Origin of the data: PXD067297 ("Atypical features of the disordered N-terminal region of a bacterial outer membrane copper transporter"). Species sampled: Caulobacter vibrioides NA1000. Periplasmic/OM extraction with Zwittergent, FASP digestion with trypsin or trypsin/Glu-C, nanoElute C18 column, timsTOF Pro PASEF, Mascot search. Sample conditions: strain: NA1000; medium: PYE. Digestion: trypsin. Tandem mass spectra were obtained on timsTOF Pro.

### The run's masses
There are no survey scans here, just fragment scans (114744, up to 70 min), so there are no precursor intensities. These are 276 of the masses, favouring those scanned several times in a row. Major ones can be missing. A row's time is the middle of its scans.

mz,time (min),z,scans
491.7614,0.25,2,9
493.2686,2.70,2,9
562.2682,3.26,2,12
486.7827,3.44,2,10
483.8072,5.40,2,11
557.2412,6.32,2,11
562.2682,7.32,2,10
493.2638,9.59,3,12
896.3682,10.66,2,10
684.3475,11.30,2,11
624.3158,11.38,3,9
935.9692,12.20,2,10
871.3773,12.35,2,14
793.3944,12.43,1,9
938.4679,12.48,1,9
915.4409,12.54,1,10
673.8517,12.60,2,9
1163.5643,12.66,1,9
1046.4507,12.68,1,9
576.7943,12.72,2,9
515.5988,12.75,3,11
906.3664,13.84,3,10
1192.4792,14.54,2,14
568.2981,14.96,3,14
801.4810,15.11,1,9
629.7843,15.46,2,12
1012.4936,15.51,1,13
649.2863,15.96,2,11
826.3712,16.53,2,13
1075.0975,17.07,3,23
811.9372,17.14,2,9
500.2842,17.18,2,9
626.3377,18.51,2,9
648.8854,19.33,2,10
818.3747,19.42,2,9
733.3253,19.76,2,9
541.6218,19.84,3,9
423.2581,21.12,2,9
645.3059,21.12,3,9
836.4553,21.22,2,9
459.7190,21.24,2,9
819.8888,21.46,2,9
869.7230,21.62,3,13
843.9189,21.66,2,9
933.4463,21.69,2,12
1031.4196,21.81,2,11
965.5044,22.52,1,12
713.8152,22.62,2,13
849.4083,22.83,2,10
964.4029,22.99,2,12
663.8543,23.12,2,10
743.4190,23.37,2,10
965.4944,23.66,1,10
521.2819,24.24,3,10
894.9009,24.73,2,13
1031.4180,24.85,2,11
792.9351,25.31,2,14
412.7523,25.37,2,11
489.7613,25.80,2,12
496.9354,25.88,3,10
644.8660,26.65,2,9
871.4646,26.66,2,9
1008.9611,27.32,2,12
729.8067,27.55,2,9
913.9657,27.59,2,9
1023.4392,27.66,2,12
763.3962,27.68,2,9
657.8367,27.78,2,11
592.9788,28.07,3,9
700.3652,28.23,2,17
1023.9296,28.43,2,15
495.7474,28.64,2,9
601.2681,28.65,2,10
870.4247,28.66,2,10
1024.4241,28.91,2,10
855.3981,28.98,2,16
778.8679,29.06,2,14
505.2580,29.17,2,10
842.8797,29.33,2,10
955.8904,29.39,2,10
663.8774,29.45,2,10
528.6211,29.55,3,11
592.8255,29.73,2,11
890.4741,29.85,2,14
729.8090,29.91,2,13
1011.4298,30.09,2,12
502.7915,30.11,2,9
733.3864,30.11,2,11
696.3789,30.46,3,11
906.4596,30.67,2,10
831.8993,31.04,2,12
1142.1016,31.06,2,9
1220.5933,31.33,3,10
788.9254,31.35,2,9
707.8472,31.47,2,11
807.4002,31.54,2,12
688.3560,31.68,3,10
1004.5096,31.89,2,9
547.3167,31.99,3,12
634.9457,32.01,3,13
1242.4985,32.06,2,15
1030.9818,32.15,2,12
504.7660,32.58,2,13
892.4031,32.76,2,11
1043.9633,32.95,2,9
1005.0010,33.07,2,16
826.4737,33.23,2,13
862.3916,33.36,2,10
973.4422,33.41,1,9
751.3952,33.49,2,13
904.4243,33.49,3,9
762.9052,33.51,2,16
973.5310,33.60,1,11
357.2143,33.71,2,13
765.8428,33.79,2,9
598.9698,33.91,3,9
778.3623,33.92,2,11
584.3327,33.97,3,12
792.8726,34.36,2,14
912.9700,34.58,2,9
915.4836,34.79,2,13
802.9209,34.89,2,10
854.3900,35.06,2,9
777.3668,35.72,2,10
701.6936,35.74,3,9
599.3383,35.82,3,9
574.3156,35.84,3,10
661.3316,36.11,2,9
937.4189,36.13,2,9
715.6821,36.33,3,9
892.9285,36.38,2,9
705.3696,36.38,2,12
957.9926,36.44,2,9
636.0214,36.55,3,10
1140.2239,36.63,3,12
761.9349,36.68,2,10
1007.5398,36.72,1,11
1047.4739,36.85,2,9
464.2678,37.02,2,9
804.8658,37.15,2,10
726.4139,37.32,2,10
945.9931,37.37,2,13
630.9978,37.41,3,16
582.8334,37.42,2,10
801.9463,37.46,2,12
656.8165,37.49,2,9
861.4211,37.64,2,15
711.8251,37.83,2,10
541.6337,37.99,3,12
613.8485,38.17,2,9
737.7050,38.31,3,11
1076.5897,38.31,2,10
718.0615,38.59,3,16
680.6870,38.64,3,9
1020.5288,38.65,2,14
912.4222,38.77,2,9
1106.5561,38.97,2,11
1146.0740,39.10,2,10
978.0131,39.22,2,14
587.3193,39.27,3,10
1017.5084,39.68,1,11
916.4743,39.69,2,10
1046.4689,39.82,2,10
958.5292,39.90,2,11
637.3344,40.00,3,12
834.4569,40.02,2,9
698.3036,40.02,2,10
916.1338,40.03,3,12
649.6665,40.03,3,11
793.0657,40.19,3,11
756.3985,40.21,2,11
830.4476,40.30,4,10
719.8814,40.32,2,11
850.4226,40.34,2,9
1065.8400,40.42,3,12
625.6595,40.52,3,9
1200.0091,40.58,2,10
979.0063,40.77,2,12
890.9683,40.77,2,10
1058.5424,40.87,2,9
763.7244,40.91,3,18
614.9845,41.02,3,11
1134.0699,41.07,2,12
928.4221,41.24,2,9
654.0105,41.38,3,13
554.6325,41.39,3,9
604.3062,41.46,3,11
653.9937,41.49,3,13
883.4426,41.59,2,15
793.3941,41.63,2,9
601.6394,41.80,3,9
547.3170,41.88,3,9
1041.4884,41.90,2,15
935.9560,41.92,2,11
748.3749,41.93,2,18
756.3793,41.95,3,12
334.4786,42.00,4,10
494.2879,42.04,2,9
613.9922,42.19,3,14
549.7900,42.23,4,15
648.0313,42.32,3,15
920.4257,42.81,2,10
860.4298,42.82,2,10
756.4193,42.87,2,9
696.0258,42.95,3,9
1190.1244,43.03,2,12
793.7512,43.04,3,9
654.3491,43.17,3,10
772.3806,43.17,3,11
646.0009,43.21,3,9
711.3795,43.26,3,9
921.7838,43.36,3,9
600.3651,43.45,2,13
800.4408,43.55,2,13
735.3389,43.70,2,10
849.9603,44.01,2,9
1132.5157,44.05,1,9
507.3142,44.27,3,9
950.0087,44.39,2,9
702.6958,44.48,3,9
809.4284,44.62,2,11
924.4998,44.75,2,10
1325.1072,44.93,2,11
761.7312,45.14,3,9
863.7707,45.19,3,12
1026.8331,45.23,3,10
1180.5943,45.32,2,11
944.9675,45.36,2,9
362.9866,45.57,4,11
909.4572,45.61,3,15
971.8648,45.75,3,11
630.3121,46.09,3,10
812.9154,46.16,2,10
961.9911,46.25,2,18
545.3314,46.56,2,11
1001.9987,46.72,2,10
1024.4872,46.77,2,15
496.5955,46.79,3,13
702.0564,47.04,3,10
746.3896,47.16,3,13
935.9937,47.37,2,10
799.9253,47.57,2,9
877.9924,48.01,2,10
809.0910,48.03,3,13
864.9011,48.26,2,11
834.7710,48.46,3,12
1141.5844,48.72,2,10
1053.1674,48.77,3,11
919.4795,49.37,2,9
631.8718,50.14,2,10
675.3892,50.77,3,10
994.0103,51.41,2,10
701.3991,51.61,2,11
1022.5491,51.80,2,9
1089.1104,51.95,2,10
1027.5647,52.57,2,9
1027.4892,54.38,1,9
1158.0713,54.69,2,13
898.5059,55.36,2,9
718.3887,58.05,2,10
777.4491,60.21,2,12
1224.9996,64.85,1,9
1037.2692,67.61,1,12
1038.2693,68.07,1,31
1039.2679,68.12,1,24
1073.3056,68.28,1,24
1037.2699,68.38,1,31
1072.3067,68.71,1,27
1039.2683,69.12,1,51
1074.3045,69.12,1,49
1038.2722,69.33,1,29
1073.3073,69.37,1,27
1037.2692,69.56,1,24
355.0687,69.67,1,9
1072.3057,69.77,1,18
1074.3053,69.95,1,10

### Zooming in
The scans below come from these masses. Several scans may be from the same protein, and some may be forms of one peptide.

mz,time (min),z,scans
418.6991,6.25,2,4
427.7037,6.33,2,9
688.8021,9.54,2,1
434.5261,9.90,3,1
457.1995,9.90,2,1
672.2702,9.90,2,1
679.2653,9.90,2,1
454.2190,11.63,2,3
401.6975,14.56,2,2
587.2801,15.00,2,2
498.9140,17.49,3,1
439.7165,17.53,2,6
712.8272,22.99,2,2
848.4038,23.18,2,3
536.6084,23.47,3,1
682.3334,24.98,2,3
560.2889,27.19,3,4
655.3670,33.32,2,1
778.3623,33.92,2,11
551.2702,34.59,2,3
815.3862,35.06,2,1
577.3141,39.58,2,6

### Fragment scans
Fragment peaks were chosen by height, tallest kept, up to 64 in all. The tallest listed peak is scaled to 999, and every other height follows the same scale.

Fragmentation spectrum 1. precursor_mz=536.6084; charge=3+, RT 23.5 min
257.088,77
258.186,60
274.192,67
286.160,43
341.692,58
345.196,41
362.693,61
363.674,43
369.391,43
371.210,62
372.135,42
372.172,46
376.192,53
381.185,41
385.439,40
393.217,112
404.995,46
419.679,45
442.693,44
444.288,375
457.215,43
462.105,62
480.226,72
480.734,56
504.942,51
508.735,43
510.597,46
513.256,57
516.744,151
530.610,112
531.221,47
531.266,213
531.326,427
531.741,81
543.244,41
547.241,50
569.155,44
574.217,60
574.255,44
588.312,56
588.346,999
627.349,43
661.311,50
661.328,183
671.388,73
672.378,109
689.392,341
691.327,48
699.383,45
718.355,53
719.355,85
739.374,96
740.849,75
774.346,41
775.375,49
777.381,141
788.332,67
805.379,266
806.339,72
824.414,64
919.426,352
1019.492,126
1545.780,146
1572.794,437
What it could be:
* LFREDGSNTGSGLVR	high, 99%
Ion assignments: y2 at 274.192, y6-17^2 at 286.160, y7^2 at 345.196, y8-18^2 at 393.217, y4 at 444.288, p-18^3 at 530.610, y5 at 531.326, b11-17^2 at 574.255, y6 at 588.346, b5 at 661.328, y7-18 at 671.388, y7-17 at 672.378, y7 at 689.392, b6 at 718.355, b7 at 805.379, b8 at 919.426

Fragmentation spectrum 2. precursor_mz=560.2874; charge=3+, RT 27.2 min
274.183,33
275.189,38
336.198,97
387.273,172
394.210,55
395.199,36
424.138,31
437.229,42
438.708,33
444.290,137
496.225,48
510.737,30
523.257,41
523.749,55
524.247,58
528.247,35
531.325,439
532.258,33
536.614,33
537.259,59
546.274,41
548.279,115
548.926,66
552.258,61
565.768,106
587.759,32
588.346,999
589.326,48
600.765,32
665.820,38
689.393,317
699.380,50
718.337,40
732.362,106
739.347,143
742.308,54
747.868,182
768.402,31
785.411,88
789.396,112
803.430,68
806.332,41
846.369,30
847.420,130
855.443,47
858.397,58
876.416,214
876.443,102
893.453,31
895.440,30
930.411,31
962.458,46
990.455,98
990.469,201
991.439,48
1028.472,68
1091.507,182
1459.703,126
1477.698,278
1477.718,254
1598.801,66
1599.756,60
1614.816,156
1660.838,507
Relative to scan 1, this peptide measures about 71.04 Da heavier. The peaks in common include that scan's y4, y5, y6 and y7. Moved by the same mass: scan 1's b5 to 732.362 (b6 here), b6 to 789.396 (b7 here), b7 to 876.416 (b8 here), b8 to 990.469 (b9 here).
What it could be:
* ALFREDGSNTGSGLVR	high, 99%
Ion assignments: y2 at 274.183, y7-18^2 at 336.198, y3 at 387.273, b7^2 at 395.199, y9-17^2 at 437.229, b8^2 at 438.708, y4 at 444.290, y11-17^2 at 523.257, y5 at 531.325, b10-18^2 at 537.259, b11-18^2 at 565.768, y12-17^2 at 587.759, y6 at 588.346, y13-17^2 at 665.820, y7 at 689.393, b6 at 732.362, y14-17^2 at 739.347, y14^2 at 747.868, y8-18 at 785.411, b7 at 789.396, y8 at 803.430, b8-18 at 858.397, b8 at 876.416, b9 at 990.469, b10 at 1091.507, y14-17 at 1477.698

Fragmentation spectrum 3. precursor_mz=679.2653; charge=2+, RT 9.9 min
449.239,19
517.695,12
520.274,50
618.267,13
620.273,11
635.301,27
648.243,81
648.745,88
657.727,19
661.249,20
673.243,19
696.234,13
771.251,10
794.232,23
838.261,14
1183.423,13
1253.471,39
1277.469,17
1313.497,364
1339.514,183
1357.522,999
What it could be:
* AAYTYDDAHHR plus a calcium ion in place of two protons (+37.947 Da), site not determined	low, 40%
Ion assignments: y3 at 449.239, y8-18^2 at 517.695, y4 at 520.274, y5-17 at 618.267, y5 at 635.301, y6-17 at 771.251, b7 at 838.261, b10 at 1183.423, p at 1357.522

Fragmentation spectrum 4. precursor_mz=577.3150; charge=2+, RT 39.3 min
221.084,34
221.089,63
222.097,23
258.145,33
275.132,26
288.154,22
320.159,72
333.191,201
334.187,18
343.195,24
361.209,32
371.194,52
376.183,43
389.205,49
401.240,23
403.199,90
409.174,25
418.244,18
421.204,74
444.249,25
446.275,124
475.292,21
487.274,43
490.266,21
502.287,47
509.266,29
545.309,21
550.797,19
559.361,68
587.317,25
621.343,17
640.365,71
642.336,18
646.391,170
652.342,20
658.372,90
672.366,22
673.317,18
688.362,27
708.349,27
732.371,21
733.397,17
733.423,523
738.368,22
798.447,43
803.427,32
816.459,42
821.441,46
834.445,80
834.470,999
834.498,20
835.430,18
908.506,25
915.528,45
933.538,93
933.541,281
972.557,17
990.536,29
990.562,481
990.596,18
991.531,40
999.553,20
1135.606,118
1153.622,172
What it could be:
* YGVTSSLIWK	high, 99%
Ion assignments: b2 at 221.089, int(GVT) at 258.145, int(VTS) at 288.154, b3 at 320.159, y2 at 333.191, int(TSSL) at 389.205, int(SSLI) at 401.240, b4-18 at 403.199, b4 at 421.204, y3 at 446.275, y9-17^2 at 487.274, y4 at 559.361, y5 at 646.391, b7 at 708.349, y6 at 733.423, b8-18 at 803.427, y7-18 at 816.459, b8 at 821.441, y7 at 834.470, y8-18 at 915.528, y8 at 933.541, y9-18 at 972.557, y9 at 990.562, p at 1153.622

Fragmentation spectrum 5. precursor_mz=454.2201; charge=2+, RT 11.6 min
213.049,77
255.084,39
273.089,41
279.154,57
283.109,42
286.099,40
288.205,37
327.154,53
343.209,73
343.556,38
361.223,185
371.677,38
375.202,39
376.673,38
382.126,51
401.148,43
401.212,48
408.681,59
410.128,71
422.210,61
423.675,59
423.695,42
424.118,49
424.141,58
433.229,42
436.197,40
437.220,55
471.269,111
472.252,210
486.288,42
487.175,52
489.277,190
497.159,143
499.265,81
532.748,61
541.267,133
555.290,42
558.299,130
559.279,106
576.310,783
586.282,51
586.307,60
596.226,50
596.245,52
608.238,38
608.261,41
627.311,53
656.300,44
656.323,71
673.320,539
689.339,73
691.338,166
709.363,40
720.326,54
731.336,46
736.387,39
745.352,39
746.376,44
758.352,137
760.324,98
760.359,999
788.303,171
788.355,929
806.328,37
What it could be:
* FSD[Dehydrated]SQSVR	low, 60%
* FS[Dehydrated]DSQSVR	very low, 20%
* FSDS[Dehydrated]QSVR	very low, 5%
Ion assignments for the first candidate: y3-18 at 343.209, y3 at 361.223, y7-18^2 at 371.677, b4-18 at 401.148, y4-18 at 471.269, y4-17 at 472.252, y4 at 489.277, y5-18 at 558.299, y5-17 at 559.279, y5 at 576.310, y6-17 at 656.300, y6 at 673.320, y7 at 760.359

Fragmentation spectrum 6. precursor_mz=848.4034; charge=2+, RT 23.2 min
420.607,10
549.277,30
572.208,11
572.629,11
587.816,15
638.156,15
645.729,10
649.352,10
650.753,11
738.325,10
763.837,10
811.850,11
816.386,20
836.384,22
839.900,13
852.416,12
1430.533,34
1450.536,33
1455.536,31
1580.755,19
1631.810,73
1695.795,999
What it could be:
* DGYGEPIKTADGGIM[Oxidation]R	fairly high, 90%
Ion assignments: y5 at 549.277, y11^2 at 587.816, y8 at 836.384, p-17^2 at 839.900, y15 at 1580.755, p at 1695.795

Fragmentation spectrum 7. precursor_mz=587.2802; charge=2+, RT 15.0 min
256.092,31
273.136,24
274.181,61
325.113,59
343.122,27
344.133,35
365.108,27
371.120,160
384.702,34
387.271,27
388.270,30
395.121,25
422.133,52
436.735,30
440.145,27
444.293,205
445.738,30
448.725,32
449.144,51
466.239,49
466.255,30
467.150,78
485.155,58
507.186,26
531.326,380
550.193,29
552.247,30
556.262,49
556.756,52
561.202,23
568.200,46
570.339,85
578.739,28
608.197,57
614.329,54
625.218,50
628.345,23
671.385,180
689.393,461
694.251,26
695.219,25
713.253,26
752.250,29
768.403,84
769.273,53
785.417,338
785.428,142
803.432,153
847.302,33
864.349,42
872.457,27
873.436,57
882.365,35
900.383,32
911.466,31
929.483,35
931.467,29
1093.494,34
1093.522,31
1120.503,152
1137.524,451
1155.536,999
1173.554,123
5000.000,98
What it could be:
* EDGS[Dehydrated]NTGSGLVR	low, 45%
* ED[Dehydrated]GSNTGSGLVR	very low, 10%
* E[Dehydrated]DGSNTGSGLVR	very low, 10%
Ion assignments for the first candidate: a4 at 343.122, b4 at 371.120, y3 at 387.271, y9^2 at 436.735, y4 at 444.293, b5-18 at 467.150, b5 at 485.155, y5 at 531.326, b6-18 at 568.200, y6-18 at 570.339, b7-18 at 625.218, y7-18 at 671.385, y7 at 689.393, b9-18 at 769.273, y8-18 at 785.428, y8 at 803.432, y9 at 872.457, b10-18 at 882.365, y10-18 at 911.466, y10 at 929.483, p at 1173.554

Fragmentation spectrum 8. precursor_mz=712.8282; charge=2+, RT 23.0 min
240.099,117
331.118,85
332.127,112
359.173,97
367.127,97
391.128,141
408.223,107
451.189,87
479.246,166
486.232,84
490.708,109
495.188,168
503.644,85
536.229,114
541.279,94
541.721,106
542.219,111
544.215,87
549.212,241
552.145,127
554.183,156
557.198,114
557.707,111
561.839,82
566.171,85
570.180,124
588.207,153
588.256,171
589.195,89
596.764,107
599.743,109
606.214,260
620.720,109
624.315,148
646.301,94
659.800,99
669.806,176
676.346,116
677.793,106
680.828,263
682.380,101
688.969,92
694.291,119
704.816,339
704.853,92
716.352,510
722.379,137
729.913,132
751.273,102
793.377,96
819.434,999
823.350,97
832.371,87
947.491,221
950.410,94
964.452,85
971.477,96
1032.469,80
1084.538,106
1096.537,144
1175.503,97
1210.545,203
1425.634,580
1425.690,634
What it could be:
* SQDM[Oxidation]QPTNVFGGK	medium, 80%
Ion assignments: int(QDM[Oxidation]) at 391.128, y4 at 408.223, b5-64 at 542.219, b5-18 at 588.207, b5-17 at 589.195, y11-17^2 at 596.764, b5 at 606.214, p-64^2 at 680.828, y7 at 722.379, y8 at 819.434, y9 at 947.491

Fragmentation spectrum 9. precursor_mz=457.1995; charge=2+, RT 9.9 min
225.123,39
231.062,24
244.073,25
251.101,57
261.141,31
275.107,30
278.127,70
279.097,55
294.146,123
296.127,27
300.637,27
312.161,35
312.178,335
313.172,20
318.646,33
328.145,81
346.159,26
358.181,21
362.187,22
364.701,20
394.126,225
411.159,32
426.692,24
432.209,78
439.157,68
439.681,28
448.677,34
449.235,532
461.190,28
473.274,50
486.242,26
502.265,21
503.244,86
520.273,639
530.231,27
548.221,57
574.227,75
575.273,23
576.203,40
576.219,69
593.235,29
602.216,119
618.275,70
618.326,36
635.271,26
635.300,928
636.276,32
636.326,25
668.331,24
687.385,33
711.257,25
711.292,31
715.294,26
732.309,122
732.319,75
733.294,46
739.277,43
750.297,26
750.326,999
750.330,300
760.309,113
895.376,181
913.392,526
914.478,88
What it could be:
* YDDAHHR	high, 99%
Ion assignments: int(DD) at 231.062, a2 at 251.101, b2 at 279.097, y2 at 312.178, int(AHH) at 346.159, b3 at 394.126, y3-17 at 432.209, int(DDAH) at 439.157, y3 at 449.235, int(DAHH) at 461.190, y4-18 at 502.265, y4-17 at 503.244, y4 at 520.273, a5 at 574.227, b5 at 602.216, y5-17 at 618.275, y5 at 635.300, y6-18 at 732.319, y6-17 at 733.294, b6 at 739.277, y6 at 750.330, p at 913.392

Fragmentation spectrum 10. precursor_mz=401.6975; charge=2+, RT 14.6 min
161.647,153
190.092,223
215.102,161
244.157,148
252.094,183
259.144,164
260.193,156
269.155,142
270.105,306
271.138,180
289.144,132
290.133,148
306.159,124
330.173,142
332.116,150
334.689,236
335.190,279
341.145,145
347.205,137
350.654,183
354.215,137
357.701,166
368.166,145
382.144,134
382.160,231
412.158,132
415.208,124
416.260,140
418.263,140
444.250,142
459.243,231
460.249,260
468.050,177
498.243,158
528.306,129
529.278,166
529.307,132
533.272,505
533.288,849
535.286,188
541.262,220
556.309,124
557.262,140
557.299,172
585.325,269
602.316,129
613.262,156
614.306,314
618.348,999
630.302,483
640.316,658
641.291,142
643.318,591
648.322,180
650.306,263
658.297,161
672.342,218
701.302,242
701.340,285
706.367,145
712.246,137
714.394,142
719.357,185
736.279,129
What it could be: no reliable match

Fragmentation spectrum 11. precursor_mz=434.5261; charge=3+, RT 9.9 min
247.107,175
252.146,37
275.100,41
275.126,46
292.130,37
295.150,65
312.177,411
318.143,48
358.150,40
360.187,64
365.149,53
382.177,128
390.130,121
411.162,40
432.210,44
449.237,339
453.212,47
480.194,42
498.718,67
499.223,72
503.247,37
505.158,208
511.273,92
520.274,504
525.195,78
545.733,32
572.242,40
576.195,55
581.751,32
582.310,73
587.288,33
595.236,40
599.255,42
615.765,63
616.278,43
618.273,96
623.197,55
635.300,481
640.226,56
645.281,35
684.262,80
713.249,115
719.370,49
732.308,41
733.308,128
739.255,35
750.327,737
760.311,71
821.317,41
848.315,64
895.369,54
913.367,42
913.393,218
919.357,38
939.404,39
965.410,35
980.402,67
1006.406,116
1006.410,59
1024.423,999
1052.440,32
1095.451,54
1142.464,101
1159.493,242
Compared with scan 9, this peptide measures about 388.17 Da heavier. The peaks in common include that scan's y2, y3, y4, y5 and y6.
What it could be:
* AAYT[Dehydrated]YDDAHHR	fairly high, 90%
Ion assignments: int(YT[Dehydrated]) at 247.107, int(HH) at 275.126, y2-17 at 295.150, y2 at 312.177, int(AYT[Dehydrated]) at 318.143, y3-17 at 432.210, y3 at 449.237, y8^2 at 498.718, y8^2 13C at 499.223, y4-17 at 503.247, y4 at 520.274, int(YT[Dehydrated]YD) at 525.195, y10^2 at 615.765, y5-17 at 618.273, y5 at 635.300, y6-17 at 733.308, y6 at 750.327, y7 at 913.393, y9-17 at 1142.464, y9 at 1159.493

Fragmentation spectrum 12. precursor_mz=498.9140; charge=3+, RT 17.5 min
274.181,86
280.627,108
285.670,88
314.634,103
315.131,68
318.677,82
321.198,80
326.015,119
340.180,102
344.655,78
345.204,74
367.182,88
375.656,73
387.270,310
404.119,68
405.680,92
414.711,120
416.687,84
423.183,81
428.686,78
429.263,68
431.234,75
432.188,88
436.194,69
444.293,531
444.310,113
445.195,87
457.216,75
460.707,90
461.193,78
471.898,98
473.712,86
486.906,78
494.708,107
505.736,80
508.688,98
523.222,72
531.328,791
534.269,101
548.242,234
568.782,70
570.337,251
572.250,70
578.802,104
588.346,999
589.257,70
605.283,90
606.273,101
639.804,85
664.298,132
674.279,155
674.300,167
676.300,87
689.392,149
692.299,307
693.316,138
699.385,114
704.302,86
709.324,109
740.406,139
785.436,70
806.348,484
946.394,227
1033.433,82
Against scan 1, the neutral mass is about 113.08 Da lighter. Shared peaks include scan 1's y4, y5, y6, y7 and y7^2. Shifted by that mass: that scan's b5 to 548.242 (b4 here), b7 to 692.299 (b6 here), b8 to 806.348 (b7 here).
What it could be:
* FREDGSNTGSGLVR	high, 99%
Ion assignments: y6-18^2 at 285.670, y7^2 at 345.204, y3 at 387.270, y4 at 444.293, b8-18^2 at 445.195, b9-18^2 at 473.712, y5 at 531.328, b4 at 548.242, y6-18 at 570.337, y6 at 588.346, b6-18 at 674.279, y7 at 689.392, b6 at 692.299, y8-18 at 785.436, b7 at 806.348, b9-18 at 946.394, b10-18 at 1033.433

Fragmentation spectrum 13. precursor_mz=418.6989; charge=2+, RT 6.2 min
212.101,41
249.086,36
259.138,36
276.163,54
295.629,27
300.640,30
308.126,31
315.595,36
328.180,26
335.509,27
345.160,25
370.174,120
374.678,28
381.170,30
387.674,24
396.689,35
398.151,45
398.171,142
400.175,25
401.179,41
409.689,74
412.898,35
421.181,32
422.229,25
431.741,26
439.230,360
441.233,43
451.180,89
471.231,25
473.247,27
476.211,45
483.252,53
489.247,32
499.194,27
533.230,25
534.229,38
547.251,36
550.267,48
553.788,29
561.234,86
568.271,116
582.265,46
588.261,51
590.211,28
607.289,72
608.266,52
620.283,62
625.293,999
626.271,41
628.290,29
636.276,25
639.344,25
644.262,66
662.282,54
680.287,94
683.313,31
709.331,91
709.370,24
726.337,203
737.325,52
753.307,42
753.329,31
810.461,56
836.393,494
What it could be:
* QT[Dehydrated]GEYTR	very low, 35%
Ion assignments: b2 at 212.101, y2-17 at 259.138, y2 at 276.163, a4 at 370.174, b4 at 398.171, p-18^2 at 409.689, y3 at 439.230, int(GEYT) at 451.180, y4-18 at 550.267, b5 at 561.234, y4 at 568.271, y5-18 at 607.289, y5-17 at 608.266, y5 at 625.293, b6-18 at 644.262, b6 at 662.282, p at 836.393

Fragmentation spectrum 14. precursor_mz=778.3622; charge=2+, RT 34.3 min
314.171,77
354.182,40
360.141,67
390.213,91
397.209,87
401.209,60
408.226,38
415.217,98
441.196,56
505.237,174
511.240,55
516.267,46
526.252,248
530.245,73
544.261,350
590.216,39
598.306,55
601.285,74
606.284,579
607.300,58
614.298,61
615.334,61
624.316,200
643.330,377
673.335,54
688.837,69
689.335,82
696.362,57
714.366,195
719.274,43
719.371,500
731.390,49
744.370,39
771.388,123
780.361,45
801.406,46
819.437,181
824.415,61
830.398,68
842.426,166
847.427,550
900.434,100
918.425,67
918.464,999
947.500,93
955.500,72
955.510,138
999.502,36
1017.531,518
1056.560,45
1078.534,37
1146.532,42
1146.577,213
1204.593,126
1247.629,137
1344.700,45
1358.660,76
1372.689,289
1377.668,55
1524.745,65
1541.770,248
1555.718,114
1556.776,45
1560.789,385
What it could be:
* FSQDMQPTNVFGGK	fairly high, 90%
Ion assignments: y4-18 at 390.213, y8-18^2 at 401.209, y4 at 408.226, b6-18 at 719.274, y8 at 819.437, y9 at 947.500, y10 at 1078.534, p at 1555.718

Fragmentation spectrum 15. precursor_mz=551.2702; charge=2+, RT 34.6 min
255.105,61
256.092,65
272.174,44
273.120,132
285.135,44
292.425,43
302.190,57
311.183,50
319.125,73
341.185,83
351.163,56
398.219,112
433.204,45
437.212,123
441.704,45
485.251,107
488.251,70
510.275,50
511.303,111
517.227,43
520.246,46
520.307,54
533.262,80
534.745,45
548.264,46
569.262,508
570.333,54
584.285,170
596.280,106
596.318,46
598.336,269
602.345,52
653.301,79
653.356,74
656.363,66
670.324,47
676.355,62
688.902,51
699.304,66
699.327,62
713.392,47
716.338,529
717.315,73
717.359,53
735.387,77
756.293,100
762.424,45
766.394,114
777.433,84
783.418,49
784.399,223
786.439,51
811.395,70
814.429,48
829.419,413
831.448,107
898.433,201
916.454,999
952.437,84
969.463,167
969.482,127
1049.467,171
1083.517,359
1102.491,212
What it could be:
* GQSLFHIGEN	high, 99%
Ion assignments: b3-18 at 255.105, b3-17 at 256.092, b3 at 273.120, y5^2 at 285.135, y3 at 319.125, int(LFH) at 398.219, int(HIGE) at 437.212, b9^2 at 485.251, int(LFHI) at 511.303, b5 at 533.262, y5 at 569.262, b6-17 at 653.301, b6 at 670.324, y6-17 at 699.304, y6 at 716.338, b7-17 at 766.394, b7 at 783.418, y7-18 at 811.395, y7 at 829.419, y8-18 at 898.433, y8 at 916.454, b9-17 at 952.437, b9 at 969.482

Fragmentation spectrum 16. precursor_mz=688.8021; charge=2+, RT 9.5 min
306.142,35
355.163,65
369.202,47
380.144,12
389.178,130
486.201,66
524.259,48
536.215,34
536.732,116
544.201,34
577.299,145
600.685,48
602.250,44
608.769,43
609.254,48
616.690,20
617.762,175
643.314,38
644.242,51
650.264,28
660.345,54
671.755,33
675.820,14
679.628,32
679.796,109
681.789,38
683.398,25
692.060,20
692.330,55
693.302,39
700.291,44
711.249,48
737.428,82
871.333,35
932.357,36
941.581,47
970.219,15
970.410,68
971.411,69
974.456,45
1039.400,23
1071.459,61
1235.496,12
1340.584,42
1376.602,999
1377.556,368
What it could be:
* AAYTYDDAHH[Carbamidomethyl]R	medium, 65%
* AAYTYDDAH[Carbamidomethyl]HR	very low, 5%
Ion assignments for the first candidate: b3 at 306.142, y2 at 369.202, int(TYD) at 380.144, b4-18 at 389.178, y4 at 577.299, y9-18^2 at 608.769, y9-17^2 at 609.254, y9^2 at 617.762, p-18^2 at 679.796, y5 at 692.330, b8 at 871.333, y7 at 970.410, y7 13C at 971.411, y8 at 1071.459, p at 1376.602

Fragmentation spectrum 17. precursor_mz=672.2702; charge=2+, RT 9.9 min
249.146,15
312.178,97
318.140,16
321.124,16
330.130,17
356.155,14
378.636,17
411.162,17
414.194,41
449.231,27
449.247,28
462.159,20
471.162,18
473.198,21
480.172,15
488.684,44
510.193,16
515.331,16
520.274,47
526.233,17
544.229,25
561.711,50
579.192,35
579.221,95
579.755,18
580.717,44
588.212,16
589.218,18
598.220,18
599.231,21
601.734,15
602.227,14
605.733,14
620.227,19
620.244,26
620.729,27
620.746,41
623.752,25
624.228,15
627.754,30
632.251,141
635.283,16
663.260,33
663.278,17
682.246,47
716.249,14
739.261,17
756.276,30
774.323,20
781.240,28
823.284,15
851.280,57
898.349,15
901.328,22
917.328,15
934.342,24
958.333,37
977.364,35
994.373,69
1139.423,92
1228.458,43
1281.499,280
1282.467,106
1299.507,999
What it could be:
* AAYTYDDAHHR + an aluminium ion in place of three protons (+23.958 Da) (site open)	low, 40%
Ion assignments: y2 at 312.178, y6-18^2 at 378.636, y3 at 449.231, y4 at 520.274, y10-18^2 at 627.754, p-18^2 at 663.260, y6-18 at 756.276

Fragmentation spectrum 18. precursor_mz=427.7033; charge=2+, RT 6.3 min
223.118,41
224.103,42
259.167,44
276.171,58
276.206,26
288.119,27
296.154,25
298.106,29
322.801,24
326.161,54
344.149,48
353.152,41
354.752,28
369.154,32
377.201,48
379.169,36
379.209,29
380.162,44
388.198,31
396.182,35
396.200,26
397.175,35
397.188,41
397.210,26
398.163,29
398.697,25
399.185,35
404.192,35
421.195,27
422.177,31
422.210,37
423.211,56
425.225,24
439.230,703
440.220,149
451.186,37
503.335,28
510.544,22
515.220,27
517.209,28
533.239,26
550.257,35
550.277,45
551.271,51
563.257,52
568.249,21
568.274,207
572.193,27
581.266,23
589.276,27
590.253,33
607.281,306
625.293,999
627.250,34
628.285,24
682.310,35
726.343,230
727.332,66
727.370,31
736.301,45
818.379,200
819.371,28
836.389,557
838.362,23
What it could be:
* QTGEYTR	high, 99%
Ion assignments: y2 at 276.171, int(TGE) at 288.119, b4-18 at 398.163, y3-17 at 422.210, y3 at 439.230, int(TGEY) at 451.186, y4-18 at 550.257, y4 at 568.274, y5-18 at 607.281, y5 at 625.293, y6 at 726.343

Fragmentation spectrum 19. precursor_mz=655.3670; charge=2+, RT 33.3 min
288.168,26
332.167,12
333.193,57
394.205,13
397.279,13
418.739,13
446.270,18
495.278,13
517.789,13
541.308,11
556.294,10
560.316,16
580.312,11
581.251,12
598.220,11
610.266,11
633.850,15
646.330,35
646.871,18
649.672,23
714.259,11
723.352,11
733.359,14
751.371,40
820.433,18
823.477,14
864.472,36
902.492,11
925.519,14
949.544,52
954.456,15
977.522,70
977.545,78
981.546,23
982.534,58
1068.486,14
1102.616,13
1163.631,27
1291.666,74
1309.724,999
Against scan 4, this peptide measures about 156.10 Da heavier. The peaks in common include scan 4's y2 and y3. Shifted by that mass: scan 4's b7 to 864.472 (b8 here), b8 to 977.545 (b9 here).
What it could be:
* RYGVTSSLIWK	fairly high, 90%
Ion assignments: y2 at 333.193, y3 at 446.270, b6-18 at 646.330, b7-18 at 733.359, b7 at 751.371, b8 at 864.472, a9 at 949.544, b9 at 977.545, b10 at 1163.631, p at 1309.724

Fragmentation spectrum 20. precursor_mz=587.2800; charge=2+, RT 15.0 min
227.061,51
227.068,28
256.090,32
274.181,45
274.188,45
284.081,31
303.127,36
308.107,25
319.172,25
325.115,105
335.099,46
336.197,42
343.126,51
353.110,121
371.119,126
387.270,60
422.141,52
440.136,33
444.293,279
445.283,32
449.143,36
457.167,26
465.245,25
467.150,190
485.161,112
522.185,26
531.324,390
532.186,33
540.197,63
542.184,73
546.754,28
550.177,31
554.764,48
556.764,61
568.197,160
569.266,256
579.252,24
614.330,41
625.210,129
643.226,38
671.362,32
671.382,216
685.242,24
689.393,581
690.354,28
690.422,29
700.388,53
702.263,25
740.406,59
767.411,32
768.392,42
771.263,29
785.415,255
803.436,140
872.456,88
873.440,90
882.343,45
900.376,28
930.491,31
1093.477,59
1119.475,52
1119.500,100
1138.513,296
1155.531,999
Against scan 12, the neutral mass is about 321.17 Da lighter. The peaks in common include scan 12's y3, y4, y5 and y7. Shifted by that mass: scan 12's b6 to 371.119 (b4 here), b7 to 485.161 (b5 here).
What it could be:
* EDGS[Dehydrated]NTGSGLVR	low, 60%
* EDGSNT[Dehydrated]GSGLVR	very low, 10%
* ED[Dehydrated]GSNTGSGLVR	very low, 10%
* E[Dehydrated]DGSNTGSGLVR	very low, 5%
Ion assignments for the first candidate: b2-18 at 227.068, y2 at 274.188, int(TGSG) at 303.127, y7-18^2 at 336.197, a4 at 343.126, b4-18 at 353.110, b4 at 371.119, y3 at 387.270, y4 at 444.293, a5 at 457.167, y10^2 at 465.245, b5-18 at 467.150, b5 at 485.161, y5 at 531.324, b6-18 at 568.197, b7-18 at 625.210, b7 at 643.226, y7-18 at 671.382, y7 at 689.393, y8-18 at 785.415, y8 at 803.436, y9 at 872.456, b10-18 at 882.343, b10 at 900.376

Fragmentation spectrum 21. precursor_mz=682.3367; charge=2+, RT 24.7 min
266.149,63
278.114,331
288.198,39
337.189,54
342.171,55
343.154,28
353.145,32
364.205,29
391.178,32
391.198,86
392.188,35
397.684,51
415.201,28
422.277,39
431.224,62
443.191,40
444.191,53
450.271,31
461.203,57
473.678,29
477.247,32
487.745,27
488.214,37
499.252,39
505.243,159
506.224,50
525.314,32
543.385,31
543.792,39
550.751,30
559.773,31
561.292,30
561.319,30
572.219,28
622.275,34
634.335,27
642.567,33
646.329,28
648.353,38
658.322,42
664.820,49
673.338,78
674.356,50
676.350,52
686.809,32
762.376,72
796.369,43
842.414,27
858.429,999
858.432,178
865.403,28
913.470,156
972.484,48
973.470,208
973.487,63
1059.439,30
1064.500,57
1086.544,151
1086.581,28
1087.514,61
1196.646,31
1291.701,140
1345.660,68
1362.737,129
What it could be:
* YNIN[Deamidated]PSNTGNLR	low, 55%
Ion assignments: b2 at 278.114, y2 at 288.198, b3 at 391.198, b4-18 at 488.214, b4 at 506.224, p-18^2 at 673.338, y6 at 674.356, y8 at 858.432, y9 at 973.470, b10-17 at 1059.439, y10 at 1086.544

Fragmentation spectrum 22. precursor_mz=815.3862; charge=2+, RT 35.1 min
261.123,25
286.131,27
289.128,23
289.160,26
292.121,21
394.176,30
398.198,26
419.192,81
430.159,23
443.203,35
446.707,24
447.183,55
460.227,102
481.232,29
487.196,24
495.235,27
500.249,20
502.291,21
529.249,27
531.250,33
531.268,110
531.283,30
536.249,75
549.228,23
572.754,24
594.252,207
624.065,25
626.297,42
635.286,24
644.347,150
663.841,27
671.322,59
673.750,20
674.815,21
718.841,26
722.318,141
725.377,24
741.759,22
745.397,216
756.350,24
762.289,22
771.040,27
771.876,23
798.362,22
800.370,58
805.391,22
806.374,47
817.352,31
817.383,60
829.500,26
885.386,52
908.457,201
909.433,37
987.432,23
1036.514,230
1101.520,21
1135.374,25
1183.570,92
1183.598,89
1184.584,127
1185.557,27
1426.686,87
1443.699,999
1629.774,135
What it could be:
* ADPYFQYTLANGGGR	high, 99%
Ion assignments: int(PY) at 261.123, y3 at 289.160, a4 at 419.192, y5-17 at 443.203, b4 at 447.183, y5 at 460.227, y6 at 531.268, int(PYFQ) at 536.249, b5 at 594.252, y7 at 644.347, b6 at 722.318, y8 at 745.397, p-18^2 at 806.374, b7 at 885.386, y9 at 908.457, y10 at 1036.514, y11 at 1183.598, y13-17 at 1426.686, y13 at 1443.699, p at 1629.774

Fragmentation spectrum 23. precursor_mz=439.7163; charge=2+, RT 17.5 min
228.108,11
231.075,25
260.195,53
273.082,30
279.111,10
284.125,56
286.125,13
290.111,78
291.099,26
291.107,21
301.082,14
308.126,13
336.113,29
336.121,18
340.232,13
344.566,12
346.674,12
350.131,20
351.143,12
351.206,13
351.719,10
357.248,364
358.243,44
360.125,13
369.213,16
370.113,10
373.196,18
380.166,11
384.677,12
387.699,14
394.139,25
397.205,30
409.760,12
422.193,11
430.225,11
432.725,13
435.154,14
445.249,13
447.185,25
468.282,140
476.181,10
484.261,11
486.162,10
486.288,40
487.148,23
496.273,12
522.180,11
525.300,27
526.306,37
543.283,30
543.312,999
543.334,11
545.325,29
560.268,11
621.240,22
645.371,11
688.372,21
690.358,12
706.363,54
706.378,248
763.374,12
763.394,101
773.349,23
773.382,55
What it could be:
* DGYGEPIK	high, 99%
Ion assignments: y2 at 260.195, int(GEP) at 284.125, a3 at 308.126, b3 at 336.121, int(YGE) at 350.131, y3 at 357.248, y7-18^2 at 373.196, int(GEPI) at 397.205, int(YGEP) at 447.185, y4-18 at 468.282, y4 at 486.288, b5 at 522.180, y5-18 at 525.300, y5 at 543.312, y6-18 at 688.372, y6 at 706.378, y7 at 763.394

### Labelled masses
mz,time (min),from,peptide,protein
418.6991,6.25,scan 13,QT[Dehydrated]GEYTR (only a guess),"TonB-dependent receptor (A0A0H3C4Q2), if the peptide is right"
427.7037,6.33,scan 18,QTGEYTR,TonB-dependent receptor (A0A0H3C4Q2)
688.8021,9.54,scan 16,AAYTYDDAHH[Carbamidomethyl]R (uncertain),"TonB-dependent receptor (A0A0H3C4Q2), if the peptide is right"
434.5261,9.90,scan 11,AAYT[Dehydrated]YDDAHHR,TonB-dependent receptor (A0A0H3C4Q2)
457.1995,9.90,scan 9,YDDAHHR,TonB-dependent receptor (A0A0H3C4Q2)
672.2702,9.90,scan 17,"AAYTYDDAHHR plus an aluminium ion in place of three protons (+23.958 Da), site not determined (only a guess)","TonB-dependent receptor (A0A0H3C4Q2), if the peptide is right"
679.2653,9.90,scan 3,"AAYTYDDAHHR, carrying a calcium ion in place of two protons (+37.947 Da) at an undetermined site (only a guess)","TonB-dependent receptor (A0A0H3C4Q2), if the peptide is right"
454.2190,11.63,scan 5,FSD[Dehydrated]SQSVR (site uncertain),TonB-dependent receptor (A0A0H3C4Q2)
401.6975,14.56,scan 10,unlabelled,-
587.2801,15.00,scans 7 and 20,EDGS[Dehydrated]NTGSGLVR (site uncertain),TonB-dependent receptor (A0A0H3C4Q2)
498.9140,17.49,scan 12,FREDGSNTGSGLVR,TonB-dependent receptor (A0A0H3C4Q2)
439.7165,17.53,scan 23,DGYGEPIK,TonB-dependent receptor (A0A0H3C4Q2)
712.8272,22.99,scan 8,SQDM[Oxidation]QPTNVFGGK (uncertain),"TonB-dependent receptor (A0A0H3C4Q2), if the peptide is right"
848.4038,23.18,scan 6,DGYGEPIKTADGGIM[Oxidation]R,TonB-dependent receptor (A0A0H3C4Q2)
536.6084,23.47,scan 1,LFREDGSNTGSGLVR,TonB-dependent receptor (A0A0H3C4Q2)
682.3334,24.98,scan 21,YNIN[Deamidated]PSNTGNLR (uncertain),"TonB-dependent receptor (A0A0H3C4Q2), if the peptide is right"
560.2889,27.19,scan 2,ALFREDGSNTGSGLVR,TonB-dependent receptor (A0A0H3C4Q2)
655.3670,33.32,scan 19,RYGVTSSLIWK,TonB-dependent receptor (A0A0H3C4Q2)
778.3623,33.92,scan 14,FSQDMQPTNVFGGK,TonB-dependent receptor (A0A0H3C4Q2)
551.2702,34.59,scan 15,GQSLFHIGEN,TonB-dependent receptor (A0A0H3C4Q2)
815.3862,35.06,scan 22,ADPYFQYTLANGGGR,TonB-dependent receptor (A0A0H3C4Q2)
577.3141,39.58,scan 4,YGVTSSLIWK,TonB-dependent receptor (A0A0H3C4Q2)

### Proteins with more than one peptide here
- Scans 1, 2, 4, 5, 6, 9, 11, 12, 14, 15, 18, 19, 20, 22 and 23: 15 peptides of TonB-dependent receptor (CCNA_00210, A0A0H3C4Q2). These scans cover residues 312-321, 326-356 and 388-454 of its 803 residues. Scans 3, 7, 8, 13, 16, 17 and 21 may belong here too.